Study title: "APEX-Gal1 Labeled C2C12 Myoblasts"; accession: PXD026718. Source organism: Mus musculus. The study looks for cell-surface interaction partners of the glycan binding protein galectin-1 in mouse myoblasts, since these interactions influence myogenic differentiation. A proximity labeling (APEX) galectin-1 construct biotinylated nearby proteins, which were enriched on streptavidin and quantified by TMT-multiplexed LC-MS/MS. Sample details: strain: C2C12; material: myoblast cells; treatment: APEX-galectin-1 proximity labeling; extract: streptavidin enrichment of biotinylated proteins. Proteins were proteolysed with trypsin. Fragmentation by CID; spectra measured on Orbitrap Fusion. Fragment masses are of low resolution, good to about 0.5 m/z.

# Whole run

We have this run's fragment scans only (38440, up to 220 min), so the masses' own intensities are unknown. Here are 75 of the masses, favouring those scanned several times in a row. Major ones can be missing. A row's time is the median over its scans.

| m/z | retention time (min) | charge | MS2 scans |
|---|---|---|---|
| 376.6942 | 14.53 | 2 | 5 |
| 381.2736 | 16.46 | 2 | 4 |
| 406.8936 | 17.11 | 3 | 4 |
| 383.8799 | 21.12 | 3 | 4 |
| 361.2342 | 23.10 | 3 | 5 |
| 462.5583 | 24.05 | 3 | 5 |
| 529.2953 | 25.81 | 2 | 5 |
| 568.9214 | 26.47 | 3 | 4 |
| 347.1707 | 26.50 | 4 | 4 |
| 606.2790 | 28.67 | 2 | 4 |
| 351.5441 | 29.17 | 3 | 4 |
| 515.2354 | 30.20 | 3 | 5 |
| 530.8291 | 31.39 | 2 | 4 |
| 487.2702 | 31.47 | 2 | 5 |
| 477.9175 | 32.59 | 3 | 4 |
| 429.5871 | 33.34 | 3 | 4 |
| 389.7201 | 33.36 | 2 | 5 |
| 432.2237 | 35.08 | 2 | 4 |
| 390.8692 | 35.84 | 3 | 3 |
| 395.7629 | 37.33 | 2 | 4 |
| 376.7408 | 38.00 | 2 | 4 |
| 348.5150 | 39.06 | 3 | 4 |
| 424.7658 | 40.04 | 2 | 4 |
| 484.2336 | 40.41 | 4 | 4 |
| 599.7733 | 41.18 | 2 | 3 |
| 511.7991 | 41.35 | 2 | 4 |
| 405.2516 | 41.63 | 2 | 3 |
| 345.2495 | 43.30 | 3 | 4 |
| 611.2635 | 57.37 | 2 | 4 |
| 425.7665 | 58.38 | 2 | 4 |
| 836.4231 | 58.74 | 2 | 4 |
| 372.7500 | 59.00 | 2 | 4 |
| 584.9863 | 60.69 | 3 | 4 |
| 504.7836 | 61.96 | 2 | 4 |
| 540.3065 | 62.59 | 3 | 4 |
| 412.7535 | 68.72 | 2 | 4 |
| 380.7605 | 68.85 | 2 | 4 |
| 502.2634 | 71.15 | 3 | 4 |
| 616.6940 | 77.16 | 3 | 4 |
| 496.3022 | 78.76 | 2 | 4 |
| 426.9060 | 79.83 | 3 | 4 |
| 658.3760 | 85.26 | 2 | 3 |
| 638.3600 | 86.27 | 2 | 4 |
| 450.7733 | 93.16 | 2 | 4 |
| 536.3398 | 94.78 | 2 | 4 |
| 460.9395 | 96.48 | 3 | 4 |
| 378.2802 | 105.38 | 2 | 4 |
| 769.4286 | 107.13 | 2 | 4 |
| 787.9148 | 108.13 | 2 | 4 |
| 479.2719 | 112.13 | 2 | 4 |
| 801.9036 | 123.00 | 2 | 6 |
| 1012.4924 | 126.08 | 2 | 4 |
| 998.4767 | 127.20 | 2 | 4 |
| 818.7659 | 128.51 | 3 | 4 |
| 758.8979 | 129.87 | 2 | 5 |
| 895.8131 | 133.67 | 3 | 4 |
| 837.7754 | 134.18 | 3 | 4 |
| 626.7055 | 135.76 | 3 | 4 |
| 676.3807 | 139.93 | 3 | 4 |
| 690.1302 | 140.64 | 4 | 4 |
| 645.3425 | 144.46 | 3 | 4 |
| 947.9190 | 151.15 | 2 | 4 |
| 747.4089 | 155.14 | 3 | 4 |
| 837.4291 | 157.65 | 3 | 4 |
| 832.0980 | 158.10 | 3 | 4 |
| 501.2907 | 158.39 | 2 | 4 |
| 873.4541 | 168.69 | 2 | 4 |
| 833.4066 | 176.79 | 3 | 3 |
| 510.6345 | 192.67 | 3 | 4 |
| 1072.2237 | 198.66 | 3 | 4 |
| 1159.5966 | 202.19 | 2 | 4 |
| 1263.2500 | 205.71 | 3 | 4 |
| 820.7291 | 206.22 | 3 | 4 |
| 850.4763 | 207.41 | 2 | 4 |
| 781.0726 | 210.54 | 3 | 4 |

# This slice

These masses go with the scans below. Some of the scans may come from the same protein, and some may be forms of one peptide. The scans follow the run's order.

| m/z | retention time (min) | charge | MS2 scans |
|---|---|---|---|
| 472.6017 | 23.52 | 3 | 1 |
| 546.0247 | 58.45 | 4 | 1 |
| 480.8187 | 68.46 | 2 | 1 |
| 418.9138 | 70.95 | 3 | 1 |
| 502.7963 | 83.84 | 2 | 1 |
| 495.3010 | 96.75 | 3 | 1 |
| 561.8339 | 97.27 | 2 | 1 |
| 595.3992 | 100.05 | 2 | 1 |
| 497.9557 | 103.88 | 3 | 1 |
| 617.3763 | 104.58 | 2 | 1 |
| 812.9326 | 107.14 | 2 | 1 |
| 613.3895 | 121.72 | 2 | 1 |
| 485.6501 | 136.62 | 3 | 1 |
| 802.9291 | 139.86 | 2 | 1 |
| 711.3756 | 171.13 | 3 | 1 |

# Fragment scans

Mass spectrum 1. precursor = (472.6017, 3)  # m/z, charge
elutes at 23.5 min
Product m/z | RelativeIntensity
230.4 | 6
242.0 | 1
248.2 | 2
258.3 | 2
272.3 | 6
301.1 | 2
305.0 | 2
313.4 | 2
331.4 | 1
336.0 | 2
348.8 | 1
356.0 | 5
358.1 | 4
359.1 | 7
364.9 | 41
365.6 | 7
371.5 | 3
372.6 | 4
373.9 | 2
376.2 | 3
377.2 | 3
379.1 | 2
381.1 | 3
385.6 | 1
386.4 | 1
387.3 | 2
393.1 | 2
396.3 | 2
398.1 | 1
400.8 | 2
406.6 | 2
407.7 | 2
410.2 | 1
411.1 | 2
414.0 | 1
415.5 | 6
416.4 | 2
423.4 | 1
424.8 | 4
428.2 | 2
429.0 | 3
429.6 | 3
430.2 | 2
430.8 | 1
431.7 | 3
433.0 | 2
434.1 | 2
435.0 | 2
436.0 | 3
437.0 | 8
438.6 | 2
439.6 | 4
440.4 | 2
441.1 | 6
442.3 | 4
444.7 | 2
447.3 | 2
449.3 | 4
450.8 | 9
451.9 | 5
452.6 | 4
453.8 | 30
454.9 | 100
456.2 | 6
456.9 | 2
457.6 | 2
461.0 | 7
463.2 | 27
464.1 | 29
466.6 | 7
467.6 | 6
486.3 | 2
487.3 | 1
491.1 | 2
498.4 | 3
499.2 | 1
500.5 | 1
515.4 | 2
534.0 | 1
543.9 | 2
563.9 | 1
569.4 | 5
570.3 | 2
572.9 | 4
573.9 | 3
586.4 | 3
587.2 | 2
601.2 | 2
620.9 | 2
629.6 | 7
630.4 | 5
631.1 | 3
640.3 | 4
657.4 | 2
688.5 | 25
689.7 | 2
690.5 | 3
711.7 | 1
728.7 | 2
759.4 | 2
Marked peaks: y2 at 272.3, y3 at 428.2, y5 at 586.4, y6 at 657.4, y7++ at 364.9, b5 at 688.5
Top hit: K[+229.1629]AGSDAAASRPR (0.55) or [+229.1629]-KAGSDAAASRPR (0.30)
From: Large ribosomal subunit protein eL6 (Rpl6, P47911)

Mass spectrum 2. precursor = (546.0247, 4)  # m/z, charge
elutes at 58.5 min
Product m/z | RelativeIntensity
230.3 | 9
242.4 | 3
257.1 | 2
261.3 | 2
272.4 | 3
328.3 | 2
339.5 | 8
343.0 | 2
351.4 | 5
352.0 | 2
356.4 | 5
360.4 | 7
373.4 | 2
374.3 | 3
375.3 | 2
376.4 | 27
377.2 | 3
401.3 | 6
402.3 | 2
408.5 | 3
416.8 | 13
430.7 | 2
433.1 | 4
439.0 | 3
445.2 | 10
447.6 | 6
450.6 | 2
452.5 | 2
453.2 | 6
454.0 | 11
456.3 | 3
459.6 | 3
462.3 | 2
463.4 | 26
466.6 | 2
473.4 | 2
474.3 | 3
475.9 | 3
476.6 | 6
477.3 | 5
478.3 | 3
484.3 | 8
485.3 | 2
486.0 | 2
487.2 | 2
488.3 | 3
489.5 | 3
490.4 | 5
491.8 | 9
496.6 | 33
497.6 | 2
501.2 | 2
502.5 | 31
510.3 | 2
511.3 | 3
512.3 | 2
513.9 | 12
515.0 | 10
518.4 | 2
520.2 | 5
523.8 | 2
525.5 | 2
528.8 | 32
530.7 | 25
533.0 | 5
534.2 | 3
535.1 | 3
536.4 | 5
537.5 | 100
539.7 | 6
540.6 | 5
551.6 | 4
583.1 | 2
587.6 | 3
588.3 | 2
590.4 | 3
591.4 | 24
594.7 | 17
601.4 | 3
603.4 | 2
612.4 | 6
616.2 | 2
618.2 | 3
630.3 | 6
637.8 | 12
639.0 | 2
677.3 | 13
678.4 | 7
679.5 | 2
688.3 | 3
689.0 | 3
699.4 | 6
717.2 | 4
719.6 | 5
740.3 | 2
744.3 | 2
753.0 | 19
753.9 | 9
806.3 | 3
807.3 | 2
Marked peaks: y3 at 401.3, y5 at 677.3, y6 at 806.3, b12++ at 753.0, b12+++ at 502.5, b14+++ at 594.7, b10++ or b15+++ at 637.8, y5 isotope at 678.4, y6 isotope at 807.3
Top hit: K[+229.1629]VSHQGYGSTTEFEEPR (0.50)
From: Alpha-2-macroglobulin receptor-associated protein (Lrpap1, P55302), if the peptide is right

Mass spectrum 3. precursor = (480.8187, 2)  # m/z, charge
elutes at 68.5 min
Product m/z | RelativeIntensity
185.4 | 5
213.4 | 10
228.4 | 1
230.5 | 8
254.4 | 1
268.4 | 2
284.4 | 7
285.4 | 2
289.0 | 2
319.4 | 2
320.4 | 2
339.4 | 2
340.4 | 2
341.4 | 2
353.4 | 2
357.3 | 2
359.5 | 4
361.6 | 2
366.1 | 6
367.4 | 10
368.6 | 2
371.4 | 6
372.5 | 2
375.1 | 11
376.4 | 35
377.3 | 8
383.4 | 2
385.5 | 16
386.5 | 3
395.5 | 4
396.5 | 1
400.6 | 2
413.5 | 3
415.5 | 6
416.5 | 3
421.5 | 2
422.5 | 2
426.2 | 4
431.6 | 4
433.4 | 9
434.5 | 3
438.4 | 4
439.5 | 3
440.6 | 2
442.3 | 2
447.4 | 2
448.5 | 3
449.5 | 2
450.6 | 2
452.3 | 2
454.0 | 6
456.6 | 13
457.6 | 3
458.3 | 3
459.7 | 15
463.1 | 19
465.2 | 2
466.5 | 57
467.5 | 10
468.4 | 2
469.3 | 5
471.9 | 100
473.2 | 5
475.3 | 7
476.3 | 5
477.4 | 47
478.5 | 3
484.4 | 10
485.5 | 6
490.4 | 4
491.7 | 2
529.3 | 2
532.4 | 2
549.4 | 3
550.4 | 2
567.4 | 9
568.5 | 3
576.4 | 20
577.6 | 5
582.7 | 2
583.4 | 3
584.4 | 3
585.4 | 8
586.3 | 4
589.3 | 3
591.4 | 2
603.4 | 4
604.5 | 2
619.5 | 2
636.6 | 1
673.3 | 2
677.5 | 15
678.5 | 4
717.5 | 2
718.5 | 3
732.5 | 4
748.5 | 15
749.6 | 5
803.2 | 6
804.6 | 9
Marked peaks: y1 at 376.4, y2 at 477.4, y3 at 576.4, y4 at 677.5, y5 at 748.5, y5++ at 375.1, b2 at 213.4, b3 at 284.4, b4 at 385.5, b5 at 484.4, b6 at 585.4, b4-H2O at 367.4, b5-H2O at 466.5, b6-H2O at 567.4, precursor-H2O++ at 471.9, y1 isotope at 377.3, b4 isotope at 386.5, b5-H2O isotope at 467.5, y2 isotope at 478.5, b6-H2O isotope at 568.5, y3 isotope at 577.6, b6 isotope at 586.3, y4 isotope at 678.5, y5 isotope at 749.6
Top hit: VLATVTK[+229.1629] (0.98)
From: Large ribosomal subunit protein eL6 (Rpl6, P47911)

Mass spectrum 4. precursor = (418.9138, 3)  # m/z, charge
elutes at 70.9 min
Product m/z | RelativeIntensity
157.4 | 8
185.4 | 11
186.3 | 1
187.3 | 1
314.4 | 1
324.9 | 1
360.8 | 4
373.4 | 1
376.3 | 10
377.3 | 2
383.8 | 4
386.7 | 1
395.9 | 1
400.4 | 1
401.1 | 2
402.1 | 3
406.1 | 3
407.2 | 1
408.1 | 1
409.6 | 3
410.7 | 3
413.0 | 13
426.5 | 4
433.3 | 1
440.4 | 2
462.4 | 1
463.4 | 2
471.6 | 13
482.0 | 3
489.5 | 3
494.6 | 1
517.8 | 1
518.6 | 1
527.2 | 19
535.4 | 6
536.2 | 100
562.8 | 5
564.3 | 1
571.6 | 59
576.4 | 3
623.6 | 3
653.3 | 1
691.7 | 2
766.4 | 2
Marked peaks: y1 at 376.3, y2 at 489.5, y6++ at 471.6, y7++ at 536.2, y8++ at 571.6, b2 at 185.4, b7++ at 383.8, b8++ at 440.4, y7-H2O++ at 527.2, a2 at 157.4, precursor-H2O+++ at 413.0, y1 isotope at 377.3
Top hit: LAELHSDLK[+229.1629] (0.98)
From: Alpha-2-macroglobulin receptor-associated protein (Lrpap1, P55302)

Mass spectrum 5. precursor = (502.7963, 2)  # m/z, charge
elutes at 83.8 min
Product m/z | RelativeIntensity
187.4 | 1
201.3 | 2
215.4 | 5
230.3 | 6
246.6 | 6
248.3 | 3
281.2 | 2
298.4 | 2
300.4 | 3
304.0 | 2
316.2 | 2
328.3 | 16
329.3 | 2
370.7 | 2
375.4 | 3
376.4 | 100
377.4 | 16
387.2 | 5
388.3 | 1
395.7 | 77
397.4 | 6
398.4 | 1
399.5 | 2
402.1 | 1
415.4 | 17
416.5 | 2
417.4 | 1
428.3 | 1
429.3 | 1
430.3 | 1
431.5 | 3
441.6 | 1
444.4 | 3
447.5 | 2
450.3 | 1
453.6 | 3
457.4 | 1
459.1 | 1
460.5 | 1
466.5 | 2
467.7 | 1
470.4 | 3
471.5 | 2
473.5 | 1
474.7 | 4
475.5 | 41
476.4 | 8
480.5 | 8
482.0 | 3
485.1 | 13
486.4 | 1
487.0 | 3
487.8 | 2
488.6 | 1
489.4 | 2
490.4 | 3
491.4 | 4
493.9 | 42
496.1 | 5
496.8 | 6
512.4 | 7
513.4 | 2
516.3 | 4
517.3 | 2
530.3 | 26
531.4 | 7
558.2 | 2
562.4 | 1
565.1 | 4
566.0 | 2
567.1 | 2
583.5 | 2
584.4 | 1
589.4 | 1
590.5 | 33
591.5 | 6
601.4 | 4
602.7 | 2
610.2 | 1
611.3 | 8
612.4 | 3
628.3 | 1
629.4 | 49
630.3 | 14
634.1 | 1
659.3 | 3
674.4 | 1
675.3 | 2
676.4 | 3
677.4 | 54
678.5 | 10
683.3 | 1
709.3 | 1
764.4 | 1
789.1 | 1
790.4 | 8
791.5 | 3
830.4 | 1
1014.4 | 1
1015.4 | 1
Marked peaks: y1 at 376.4, y2 at 475.5, y3 at 590.5, y4 at 677.4, y5 at 790.4, y5++ at 395.7, b3 at 328.3, b4 at 415.4, b5 at 530.3, b6 at 629.4, b4-H2O at 397.4, b5-H2O at 512.4, b6-H2O at 611.3, a3 at 300.4, a6 at 601.4, precursor-H2O++ at 493.9, y1 isotope at 377.4, b4-H2O isotope at 398.4, b4 isotope at 416.5, y2 isotope at 476.4, b5-H2O isotope at 513.4, b5 isotope at 531.4, y3 isotope at 591.5, b6-H2O isotope at 612.4, b6 isotope at 630.3, y4 isotope at 678.5, y5 isotope at 791.5
Top hit: VDISDVK[+229.1629] (0.99)
From: Large ribosomal subunit protein eL6 (Rpl6, P47911)

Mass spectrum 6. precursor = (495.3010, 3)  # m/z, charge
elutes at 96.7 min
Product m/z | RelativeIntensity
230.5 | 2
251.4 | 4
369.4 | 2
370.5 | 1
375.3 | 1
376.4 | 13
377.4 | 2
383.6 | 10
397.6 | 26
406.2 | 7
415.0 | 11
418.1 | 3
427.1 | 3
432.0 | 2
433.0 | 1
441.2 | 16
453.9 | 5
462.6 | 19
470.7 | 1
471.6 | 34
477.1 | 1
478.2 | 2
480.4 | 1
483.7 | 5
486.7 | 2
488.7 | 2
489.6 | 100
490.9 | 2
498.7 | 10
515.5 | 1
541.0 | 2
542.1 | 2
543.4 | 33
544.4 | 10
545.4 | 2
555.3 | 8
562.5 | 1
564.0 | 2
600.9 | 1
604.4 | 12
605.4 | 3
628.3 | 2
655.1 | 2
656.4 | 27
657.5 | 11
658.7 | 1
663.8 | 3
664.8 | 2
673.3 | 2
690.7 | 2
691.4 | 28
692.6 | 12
Compared with scan 4, the neutral mass is about 229.16 Da heavier. The peaks in common include scan 4's y1 and y6++. Shifted by that mass, divided by the ion's charge: scan 4's b7++ to 498.7.
Marked peaks: y1 at 376.4, y3 at 604.4, y4 at 691.4, y5++ at 415.0, y6++ at 471.6, b3 at 543.4, b4 at 656.4, b5++ at 397.6, b6++ at 441.2, b7++ at 498.7, precursor-H2O+++ at 489.6, y1 isotope at 377.4, b3 isotope at 544.4, y3 isotope at 605.4, b4 isotope at 657.5, y4 isotope at 692.6
Top hit: [+229.1629]-LAELHSDLK[+229.1629] (0.98)
From: Alpha-2-macroglobulin receptor-associated protein (Lrpap1, P55302)

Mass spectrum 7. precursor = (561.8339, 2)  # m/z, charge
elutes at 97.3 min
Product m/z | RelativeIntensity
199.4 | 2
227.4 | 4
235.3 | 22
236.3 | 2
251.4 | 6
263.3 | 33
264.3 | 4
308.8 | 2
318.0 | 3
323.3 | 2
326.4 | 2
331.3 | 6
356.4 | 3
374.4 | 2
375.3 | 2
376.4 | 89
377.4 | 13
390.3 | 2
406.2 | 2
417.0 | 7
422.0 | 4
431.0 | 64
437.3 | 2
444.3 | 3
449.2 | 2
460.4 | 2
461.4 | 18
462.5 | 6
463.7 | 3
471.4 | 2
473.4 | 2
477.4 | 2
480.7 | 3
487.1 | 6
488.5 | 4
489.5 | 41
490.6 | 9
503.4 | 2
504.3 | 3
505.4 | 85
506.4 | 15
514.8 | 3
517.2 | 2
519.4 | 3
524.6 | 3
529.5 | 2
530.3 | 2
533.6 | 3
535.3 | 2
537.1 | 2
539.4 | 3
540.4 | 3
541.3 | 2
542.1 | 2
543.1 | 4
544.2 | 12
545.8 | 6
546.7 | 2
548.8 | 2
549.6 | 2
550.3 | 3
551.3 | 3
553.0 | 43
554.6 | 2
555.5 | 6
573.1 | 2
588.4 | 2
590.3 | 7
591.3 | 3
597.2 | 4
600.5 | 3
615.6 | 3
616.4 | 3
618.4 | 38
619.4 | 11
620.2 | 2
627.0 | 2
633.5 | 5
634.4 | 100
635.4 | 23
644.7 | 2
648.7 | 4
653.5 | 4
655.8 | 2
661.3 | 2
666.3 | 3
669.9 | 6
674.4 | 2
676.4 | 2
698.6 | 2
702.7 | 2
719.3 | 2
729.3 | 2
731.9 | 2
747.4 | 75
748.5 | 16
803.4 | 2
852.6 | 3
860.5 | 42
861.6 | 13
Marked peaks: y2 at 505.4, y3 at 634.4, y5 at 860.5, y5++ at 431.0, b2 at 263.3, b4 at 489.5, b5 at 618.4, b5-H2O at 600.5, a2 at 235.3, a4 at 461.4, y1 or b3 at 376.4, y4 or b6 at 747.4, precursor-H2O++ at 553.0, b4 isotope at 490.6, y2 isotope at 506.4, b5 isotope at 619.4, y3 isotope at 635.4, y5 isotope at 861.6
Top hit: YVLLEEK[+229.1629] (0.99)
From: Alpha-2-macroglobulin receptor-associated protein (Lrpap1, P55302)

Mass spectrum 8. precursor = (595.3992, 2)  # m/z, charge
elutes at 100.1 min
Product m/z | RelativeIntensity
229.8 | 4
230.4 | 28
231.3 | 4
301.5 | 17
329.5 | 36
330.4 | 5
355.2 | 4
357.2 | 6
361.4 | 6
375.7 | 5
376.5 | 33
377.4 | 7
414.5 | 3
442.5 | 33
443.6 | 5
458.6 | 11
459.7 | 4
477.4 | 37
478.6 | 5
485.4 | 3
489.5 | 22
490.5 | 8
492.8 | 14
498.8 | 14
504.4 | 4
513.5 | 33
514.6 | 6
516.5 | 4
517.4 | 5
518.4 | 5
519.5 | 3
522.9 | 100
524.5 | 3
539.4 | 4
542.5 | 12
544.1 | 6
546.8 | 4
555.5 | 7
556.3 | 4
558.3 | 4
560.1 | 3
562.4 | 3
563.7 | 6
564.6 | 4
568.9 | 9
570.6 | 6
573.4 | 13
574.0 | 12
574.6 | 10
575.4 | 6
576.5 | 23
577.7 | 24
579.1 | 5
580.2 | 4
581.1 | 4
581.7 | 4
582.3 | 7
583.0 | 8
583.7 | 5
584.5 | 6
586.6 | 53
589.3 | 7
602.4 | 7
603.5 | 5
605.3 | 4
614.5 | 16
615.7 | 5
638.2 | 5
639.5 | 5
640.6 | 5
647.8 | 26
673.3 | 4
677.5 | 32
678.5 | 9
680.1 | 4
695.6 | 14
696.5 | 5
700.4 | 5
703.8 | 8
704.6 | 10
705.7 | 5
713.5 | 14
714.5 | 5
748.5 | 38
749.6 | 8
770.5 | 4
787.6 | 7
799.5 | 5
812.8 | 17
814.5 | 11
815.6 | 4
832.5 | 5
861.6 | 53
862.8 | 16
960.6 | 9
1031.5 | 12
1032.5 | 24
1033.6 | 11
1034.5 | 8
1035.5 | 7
Against scan 3, this peptide measures about 229.16 Da heavier. The peaks in common include that scan's y1, y2, y3, y4 and y5. Shifted by that mass: scan 3's b2 to 442.5, b3 to 513.5, b4 to 614.5, b5 to 713.5, b6 to 814.5.
Marked peaks: y1 at 376.5, y2 at 477.4, y3 at 576.5, y4 at 677.5, y5 at 748.5, y6 at 861.6, b1 at 329.5, b2 at 442.5, b3 at 513.5, b4 at 614.5, b5 at 713.5, b6 at 814.5, b5-H2O at 695.6, a3 at 485.4, precursor-H2O++ at 586.6, y1 isotope at 377.4, b2 isotope at 443.6, y2 isotope at 478.6, b3 isotope at 514.6, b4 isotope at 615.7, y4 isotope at 678.5, b5-H2O isotope at 696.5, b5 isotope at 714.5, y5 isotope at 749.6, b6 isotope at 815.6, y6 isotope at 862.8
Top hit: [+229.1629]-VLATVTK[+229.1629] (0.98)
From: Large ribosomal subunit protein eL6 (Rpl6, P47911)

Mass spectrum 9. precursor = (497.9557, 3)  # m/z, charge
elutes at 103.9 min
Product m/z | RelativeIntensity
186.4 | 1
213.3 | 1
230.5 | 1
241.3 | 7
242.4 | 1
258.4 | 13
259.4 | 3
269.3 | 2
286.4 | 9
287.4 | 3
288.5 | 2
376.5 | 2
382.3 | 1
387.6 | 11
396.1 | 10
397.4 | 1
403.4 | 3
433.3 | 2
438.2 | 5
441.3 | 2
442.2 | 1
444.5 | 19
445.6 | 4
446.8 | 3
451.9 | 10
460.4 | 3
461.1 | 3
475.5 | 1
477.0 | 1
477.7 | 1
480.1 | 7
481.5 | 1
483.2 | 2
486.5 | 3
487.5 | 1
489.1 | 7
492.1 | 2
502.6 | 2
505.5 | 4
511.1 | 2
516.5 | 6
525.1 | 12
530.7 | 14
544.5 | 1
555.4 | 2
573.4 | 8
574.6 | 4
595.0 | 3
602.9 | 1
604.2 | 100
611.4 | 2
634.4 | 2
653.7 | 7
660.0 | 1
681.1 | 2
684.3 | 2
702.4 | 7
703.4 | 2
Marked peaks: y3 at 387.6, y4 at 444.5, y5 at 573.4, y6 at 702.4, y7++ at 530.7, y8++ at 604.2, y9++ at 653.7, b2 at 286.4, b3 at 433.3, b4++ at 396.1, b6++ at 525.1, a2 at 258.4, y4 isotope at 445.6, y6 isotope at 703.4
Top hit: WVFK[+229.1629]EEGVLR (0.99)
From: Dolichyl-diphosphooligosaccharide--protein glycosyltransferase 48 kDa subunit (Ddost, O54734)

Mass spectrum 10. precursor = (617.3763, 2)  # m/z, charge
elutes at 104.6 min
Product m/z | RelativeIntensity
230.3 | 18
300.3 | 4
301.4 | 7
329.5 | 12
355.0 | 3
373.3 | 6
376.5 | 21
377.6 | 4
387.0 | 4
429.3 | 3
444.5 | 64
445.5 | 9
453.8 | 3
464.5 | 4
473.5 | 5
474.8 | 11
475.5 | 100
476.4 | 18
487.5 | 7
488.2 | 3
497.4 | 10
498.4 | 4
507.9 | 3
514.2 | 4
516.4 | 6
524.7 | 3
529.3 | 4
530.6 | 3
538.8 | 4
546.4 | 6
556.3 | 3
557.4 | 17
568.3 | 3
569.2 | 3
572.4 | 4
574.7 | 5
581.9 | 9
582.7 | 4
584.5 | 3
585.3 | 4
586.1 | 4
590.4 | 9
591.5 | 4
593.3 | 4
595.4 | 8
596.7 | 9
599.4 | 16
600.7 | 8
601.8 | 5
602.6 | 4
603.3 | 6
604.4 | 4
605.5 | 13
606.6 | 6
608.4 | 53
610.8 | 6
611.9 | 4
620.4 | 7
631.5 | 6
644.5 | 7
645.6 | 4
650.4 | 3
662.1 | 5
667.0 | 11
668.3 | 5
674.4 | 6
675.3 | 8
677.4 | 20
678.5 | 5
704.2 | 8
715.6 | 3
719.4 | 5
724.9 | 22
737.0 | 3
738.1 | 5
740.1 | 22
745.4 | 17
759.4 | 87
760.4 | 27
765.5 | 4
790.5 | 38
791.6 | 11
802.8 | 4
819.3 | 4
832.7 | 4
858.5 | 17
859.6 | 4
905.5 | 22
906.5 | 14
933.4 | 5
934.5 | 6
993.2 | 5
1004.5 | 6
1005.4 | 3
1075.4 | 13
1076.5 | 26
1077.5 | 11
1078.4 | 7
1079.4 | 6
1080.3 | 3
Compared with scan 5, the neutral mass is about 229.16 Da heavier. The peaks in common include scan 5's y1, y2, y3, y4 and y5. Shifted by that mass: that scan's b3 to 557.4, b4 to 644.5, b5 to 759.4, b6 to 858.5.
Marked peaks: y1 at 376.5, y2 at 475.5, y3 at 590.4, y4 at 677.4, y5 at 790.5, y6 at 905.5, b1 at 329.5, b2 at 444.5, b3 at 557.4, b4 at 644.5, b5 at 759.4, b6 at 858.5, y3-H2O at 572.4, a3 at 529.3, precursor-H2O++ at 608.4, y1 isotope at 377.6, b2 isotope at 445.5, y2 isotope at 476.4, y3 isotope at 591.5, b4 isotope at 645.6, y4 isotope at 678.5, b5 isotope at 760.4, y5 isotope at 791.6, b6 isotope at 859.6, y6 isotope at 906.5
Top hit: [+229.1629]-VDISDVK[+229.1629] (0.98)
From: Large ribosomal subunit protein eL6 (Rpl6, P47911)

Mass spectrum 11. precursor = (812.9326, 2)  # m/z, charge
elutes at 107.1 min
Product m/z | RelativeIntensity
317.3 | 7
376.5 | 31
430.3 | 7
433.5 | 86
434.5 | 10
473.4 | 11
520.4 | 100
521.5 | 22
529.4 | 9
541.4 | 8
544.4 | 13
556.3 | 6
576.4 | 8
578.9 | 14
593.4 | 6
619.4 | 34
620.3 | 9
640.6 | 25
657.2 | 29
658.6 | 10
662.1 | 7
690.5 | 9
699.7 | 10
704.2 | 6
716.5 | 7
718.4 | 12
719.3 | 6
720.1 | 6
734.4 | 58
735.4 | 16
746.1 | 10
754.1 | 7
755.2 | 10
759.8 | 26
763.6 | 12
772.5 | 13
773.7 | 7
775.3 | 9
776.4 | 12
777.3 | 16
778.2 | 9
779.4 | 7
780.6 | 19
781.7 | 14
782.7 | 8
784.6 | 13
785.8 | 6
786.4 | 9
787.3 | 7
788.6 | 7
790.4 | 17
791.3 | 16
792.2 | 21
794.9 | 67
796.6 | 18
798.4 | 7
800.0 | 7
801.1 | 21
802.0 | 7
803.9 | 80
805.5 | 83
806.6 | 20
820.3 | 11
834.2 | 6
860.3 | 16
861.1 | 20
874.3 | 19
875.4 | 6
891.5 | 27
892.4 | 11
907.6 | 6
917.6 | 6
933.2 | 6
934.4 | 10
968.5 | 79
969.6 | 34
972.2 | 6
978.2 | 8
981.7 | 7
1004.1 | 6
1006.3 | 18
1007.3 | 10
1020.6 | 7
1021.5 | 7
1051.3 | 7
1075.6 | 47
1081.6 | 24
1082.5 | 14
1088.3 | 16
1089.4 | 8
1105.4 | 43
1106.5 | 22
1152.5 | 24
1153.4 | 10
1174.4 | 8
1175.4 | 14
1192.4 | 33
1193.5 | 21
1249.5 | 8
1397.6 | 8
Marked peaks: y1 at 376.5, y2 at 433.5, y3 at 520.4, y4 at 619.4, y5 at 734.4, y6 at 805.5, y7 at 968.5, y8 at 1081.6, y8++ at 541.4, y9 at 1152.5, y11 at 1397.6, y12++ at 763.6, b4 at 473.4, b5 at 544.4, b6 at 657.2, b7 at 820.3, b8 at 891.5, b9 at 1006.3, b10 at 1105.4, b11 at 1192.4, b12 at 1249.5, y5-H2O at 716.5, y6-NH3 at 788.6, b8-NH3 at 874.3, precursor-H2O++ at 803.9, y2 isotope at 434.5, y3 isotope at 521.5, y4 isotope at 620.3, y5 isotope at 735.4, y6 isotope at 806.6, b8-NH3 isotope at 875.4, b8 isotope at 892.4, y7 isotope at 969.6, b9 isotope at 1007.3, y8 isotope at 1082.5, b10 isotope at 1106.5, y9 isotope at 1153.4, b11 isotope at 1193.5
Top hit: VQNMALYADVSGK[+229.1629] (0.99)
From: Translocon-associated protein subunit delta (Ssr4, Q62186)

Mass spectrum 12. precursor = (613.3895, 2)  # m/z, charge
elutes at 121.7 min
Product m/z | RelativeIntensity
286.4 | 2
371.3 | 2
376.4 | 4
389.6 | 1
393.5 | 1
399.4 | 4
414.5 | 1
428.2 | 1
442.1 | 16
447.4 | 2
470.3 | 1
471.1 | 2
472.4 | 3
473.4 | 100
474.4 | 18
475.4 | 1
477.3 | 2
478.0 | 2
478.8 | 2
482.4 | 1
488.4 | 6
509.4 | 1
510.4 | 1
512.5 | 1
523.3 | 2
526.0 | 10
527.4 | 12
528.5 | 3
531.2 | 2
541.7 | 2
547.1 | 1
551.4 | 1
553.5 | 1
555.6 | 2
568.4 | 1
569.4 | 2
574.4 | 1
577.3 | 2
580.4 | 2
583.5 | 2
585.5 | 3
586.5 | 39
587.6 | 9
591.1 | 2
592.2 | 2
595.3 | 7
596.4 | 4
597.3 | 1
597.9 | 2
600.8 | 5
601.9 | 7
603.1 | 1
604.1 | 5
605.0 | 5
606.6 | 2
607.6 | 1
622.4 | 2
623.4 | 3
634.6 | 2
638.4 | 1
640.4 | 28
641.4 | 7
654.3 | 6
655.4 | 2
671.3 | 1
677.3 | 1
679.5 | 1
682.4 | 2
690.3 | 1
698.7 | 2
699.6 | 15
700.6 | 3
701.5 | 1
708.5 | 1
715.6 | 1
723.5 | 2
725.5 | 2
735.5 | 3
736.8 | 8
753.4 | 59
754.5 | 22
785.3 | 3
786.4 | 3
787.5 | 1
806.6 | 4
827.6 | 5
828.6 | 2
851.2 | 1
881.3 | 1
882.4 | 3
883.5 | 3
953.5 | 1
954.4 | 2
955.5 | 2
Marked peaks: y1 at 376.4, y2 at 473.4, y3 at 586.5, y4 at 699.6, y5 at 827.6, b3 at 286.4, b4 at 399.4, b5 at 527.4, b6 at 640.4, b7 at 753.4, b6-NH3 at 623.4, b7-H2O at 735.5, a4 at 371.3, y2 isotope at 474.4, y3 isotope at 587.6, b6 isotope at 641.4, y4 isotope at 700.6, b7 isotope at 754.5, y5 isotope at 828.6
Top hit: AVDLQILPK[+229.1629] (0.99)
From: Large ribosomal subunit protein eL6 (Rpl6, P47911)

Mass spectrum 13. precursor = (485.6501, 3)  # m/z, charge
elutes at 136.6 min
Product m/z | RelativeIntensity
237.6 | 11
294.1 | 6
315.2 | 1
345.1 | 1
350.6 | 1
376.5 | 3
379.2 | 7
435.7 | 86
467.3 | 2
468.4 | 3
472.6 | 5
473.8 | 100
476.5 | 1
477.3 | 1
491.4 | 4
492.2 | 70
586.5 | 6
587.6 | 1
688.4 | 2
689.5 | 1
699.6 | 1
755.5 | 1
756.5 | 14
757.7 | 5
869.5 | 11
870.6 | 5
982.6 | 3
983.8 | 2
Against scan 12, this peptide measures about 229.16 Da heavier. Recurring here: that scan's y1, y2, y3 and y4. Shifted by that mass: that scan's b5 to 756.5, b6 to 869.5, b7 to 982.6.
Marked peaks: y1 at 376.5, y2 at 473.8, y2++ at 237.6, y3 at 586.5, y3++ at 294.1, y4 at 699.6, b5 at 756.5, b5++ at 379.2, b6 at 869.5, b6++ at 435.7, b7 at 982.6, b7++ at 492.2, y3 isotope at 587.6, b5 isotope at 757.7, b6 isotope at 870.6
Top hit: [+229.1629]-AVDLQILPK[+229.1629] (0.95)
From: Large ribosomal subunit protein eL6 (Rpl6, P47911)

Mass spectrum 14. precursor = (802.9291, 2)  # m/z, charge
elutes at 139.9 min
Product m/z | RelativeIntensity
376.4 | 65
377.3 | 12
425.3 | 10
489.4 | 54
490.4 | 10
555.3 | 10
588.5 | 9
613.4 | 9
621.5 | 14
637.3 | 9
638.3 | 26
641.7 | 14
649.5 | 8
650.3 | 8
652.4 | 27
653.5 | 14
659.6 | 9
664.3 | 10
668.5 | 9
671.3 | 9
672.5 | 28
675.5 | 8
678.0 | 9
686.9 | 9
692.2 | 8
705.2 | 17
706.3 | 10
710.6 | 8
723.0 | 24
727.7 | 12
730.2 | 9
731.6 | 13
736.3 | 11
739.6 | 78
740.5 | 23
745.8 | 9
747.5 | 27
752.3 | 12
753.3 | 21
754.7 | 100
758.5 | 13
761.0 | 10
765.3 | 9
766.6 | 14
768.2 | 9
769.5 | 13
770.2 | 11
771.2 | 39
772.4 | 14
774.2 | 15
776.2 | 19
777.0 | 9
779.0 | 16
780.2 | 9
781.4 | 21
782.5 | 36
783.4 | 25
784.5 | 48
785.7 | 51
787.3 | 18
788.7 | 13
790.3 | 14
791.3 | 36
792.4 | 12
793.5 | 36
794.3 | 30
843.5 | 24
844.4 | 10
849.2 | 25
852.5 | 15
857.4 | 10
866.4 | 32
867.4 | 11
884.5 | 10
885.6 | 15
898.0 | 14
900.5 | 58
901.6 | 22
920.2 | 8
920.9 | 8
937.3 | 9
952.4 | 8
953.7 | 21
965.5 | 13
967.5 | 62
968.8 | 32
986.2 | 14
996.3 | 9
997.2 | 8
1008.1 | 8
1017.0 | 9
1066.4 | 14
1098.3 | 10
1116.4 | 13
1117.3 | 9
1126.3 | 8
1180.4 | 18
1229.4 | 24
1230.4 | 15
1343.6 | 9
Marked peaks: y1 at 376.4, y2 at 489.4, y3 at 652.4, y4 at 739.6, y5 at 852.5, y6 at 967.5, y9 at 1343.6, b3 at 425.3, b5 at 638.3, b6 at 753.3, b7 at 866.4, b9 at 1116.4, b6-NH3 at 736.3, precursor-H2O++ at 793.5, y1 isotope at 377.3, y2 isotope at 490.4, y3 isotope at 653.5, y4 isotope at 740.5, b7 isotope at 867.4, b9 isotope at 1117.3
Top hit: NFYNVDISYLK[+229.1629] (0.99)
From: Cathepsin B (Ctsb, P10605)

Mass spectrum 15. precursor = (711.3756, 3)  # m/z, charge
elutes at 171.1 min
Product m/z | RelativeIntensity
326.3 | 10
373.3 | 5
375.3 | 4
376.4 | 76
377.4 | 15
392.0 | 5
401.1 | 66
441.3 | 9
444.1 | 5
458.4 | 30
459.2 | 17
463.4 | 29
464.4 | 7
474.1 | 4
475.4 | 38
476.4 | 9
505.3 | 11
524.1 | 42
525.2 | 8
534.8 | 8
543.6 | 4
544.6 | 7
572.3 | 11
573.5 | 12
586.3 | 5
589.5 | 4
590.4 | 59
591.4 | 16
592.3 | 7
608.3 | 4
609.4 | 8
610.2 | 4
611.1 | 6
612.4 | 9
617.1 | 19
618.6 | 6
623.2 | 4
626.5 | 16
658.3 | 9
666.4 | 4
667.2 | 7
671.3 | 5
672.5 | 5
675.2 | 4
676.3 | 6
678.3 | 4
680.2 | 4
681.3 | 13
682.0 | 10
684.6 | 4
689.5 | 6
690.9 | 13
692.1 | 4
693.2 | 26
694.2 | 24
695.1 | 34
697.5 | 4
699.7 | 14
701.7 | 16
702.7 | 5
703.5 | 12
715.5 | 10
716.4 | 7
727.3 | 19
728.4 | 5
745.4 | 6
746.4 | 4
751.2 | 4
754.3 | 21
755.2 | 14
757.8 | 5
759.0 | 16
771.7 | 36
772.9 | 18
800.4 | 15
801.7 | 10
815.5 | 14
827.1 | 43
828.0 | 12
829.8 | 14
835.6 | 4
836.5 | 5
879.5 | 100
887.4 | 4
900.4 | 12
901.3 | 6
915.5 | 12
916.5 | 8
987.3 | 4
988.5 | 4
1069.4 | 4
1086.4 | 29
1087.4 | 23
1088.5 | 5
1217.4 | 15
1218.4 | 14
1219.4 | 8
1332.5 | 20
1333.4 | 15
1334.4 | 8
Marked peaks: y1 at 376.4, y2 at 475.4, y3 at 590.4, y4 at 703.5, y5 at 800.4, y5++ at 401.1, y6 at 915.5, y7++ at 524.1, y9++ at 617.1, y10++ at 681.3, b6 at 658.3, b8 at 900.4, b10 at 1086.4, b11++ at 609.4, b12 at 1332.5, b13++ at 715.5, b15++ at 829.8, b7-NH3 at 754.3, b10-H2O++ at 534.8, y6++ or y2-NH3 at 458.4, y8++ or y3-NH3 at 573.5, b14++ or b7 at 771.7, y1 isotope at 377.4, y2 isotope at 476.4, y3 isotope at 591.4, b8 isotope at 901.3, y6 isotope at 916.5, b10 isotope at 1087.4, b12 isotope at 1333.4
Top hit: LEGPFNIESVMDPIDVK[+229.1629] (0.99)
From: Glypican-4 (Gpc4, P51655) (or a close relative)

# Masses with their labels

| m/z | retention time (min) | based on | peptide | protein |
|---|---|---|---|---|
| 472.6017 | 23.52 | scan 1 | K[+229.1629]AGSDAAASRPR (site uncertain) | Rpl6 |
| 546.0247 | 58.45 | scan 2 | K[+229.1629]VSHQGYGSTTEFEEPR (only a guess) | Lrpap1, if the peptide is right |
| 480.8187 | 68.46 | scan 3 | VLATVTK[+229.1629] | Rpl6 |
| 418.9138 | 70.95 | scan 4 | LAELHSDLK[+229.1629] | Lrpap1 |
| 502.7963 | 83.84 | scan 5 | VDISDVK[+229.1629] | Rpl6 |
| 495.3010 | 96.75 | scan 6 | [+229.1629]-LAELHSDLK[+229.1629] | Lrpap1 |
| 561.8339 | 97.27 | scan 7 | YVLLEEK[+229.1629] | Lrpap1 |
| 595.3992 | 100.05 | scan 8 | [+229.1629]-VLATVTK[+229.1629] | Rpl6 |
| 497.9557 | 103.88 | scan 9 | WVFK[+229.1629]EEGVLR | Ddost |
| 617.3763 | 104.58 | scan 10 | [+229.1629]-VDISDVK[+229.1629] | Rpl6 |
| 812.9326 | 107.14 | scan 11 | VQNMALYADVSGK[+229.1629] | Ssr4 |
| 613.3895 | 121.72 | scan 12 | AVDLQILPK[+229.1629] | Rpl6 |
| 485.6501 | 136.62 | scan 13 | [+229.1629]-AVDLQILPK[+229.1629] | Rpl6 |
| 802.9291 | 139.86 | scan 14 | NFYNVDISYLK[+229.1629] | Ctsb |
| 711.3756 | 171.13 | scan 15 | LEGPFNIESVMDPIDVK[+229.1629] | Gpc4 (or a close relative) |

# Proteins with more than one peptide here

- Scans 1, 3, 5, 8, 10, 12 and 13: 4 peptides of Large ribosomal subunit protein eL6 (Rpl6, P47911). These scans cover residues 18-29, 96-102, 209-215 and 260-268 of its 296 residues.
- Scans 4, 6 and 7: 2 peptides of Alpha-2-macroglobulin receptor-associated protein (Lrpap1, P55302). These scans cover residues 79-87 and 327-333 of its 360 residues. Scan 2 may belong here too.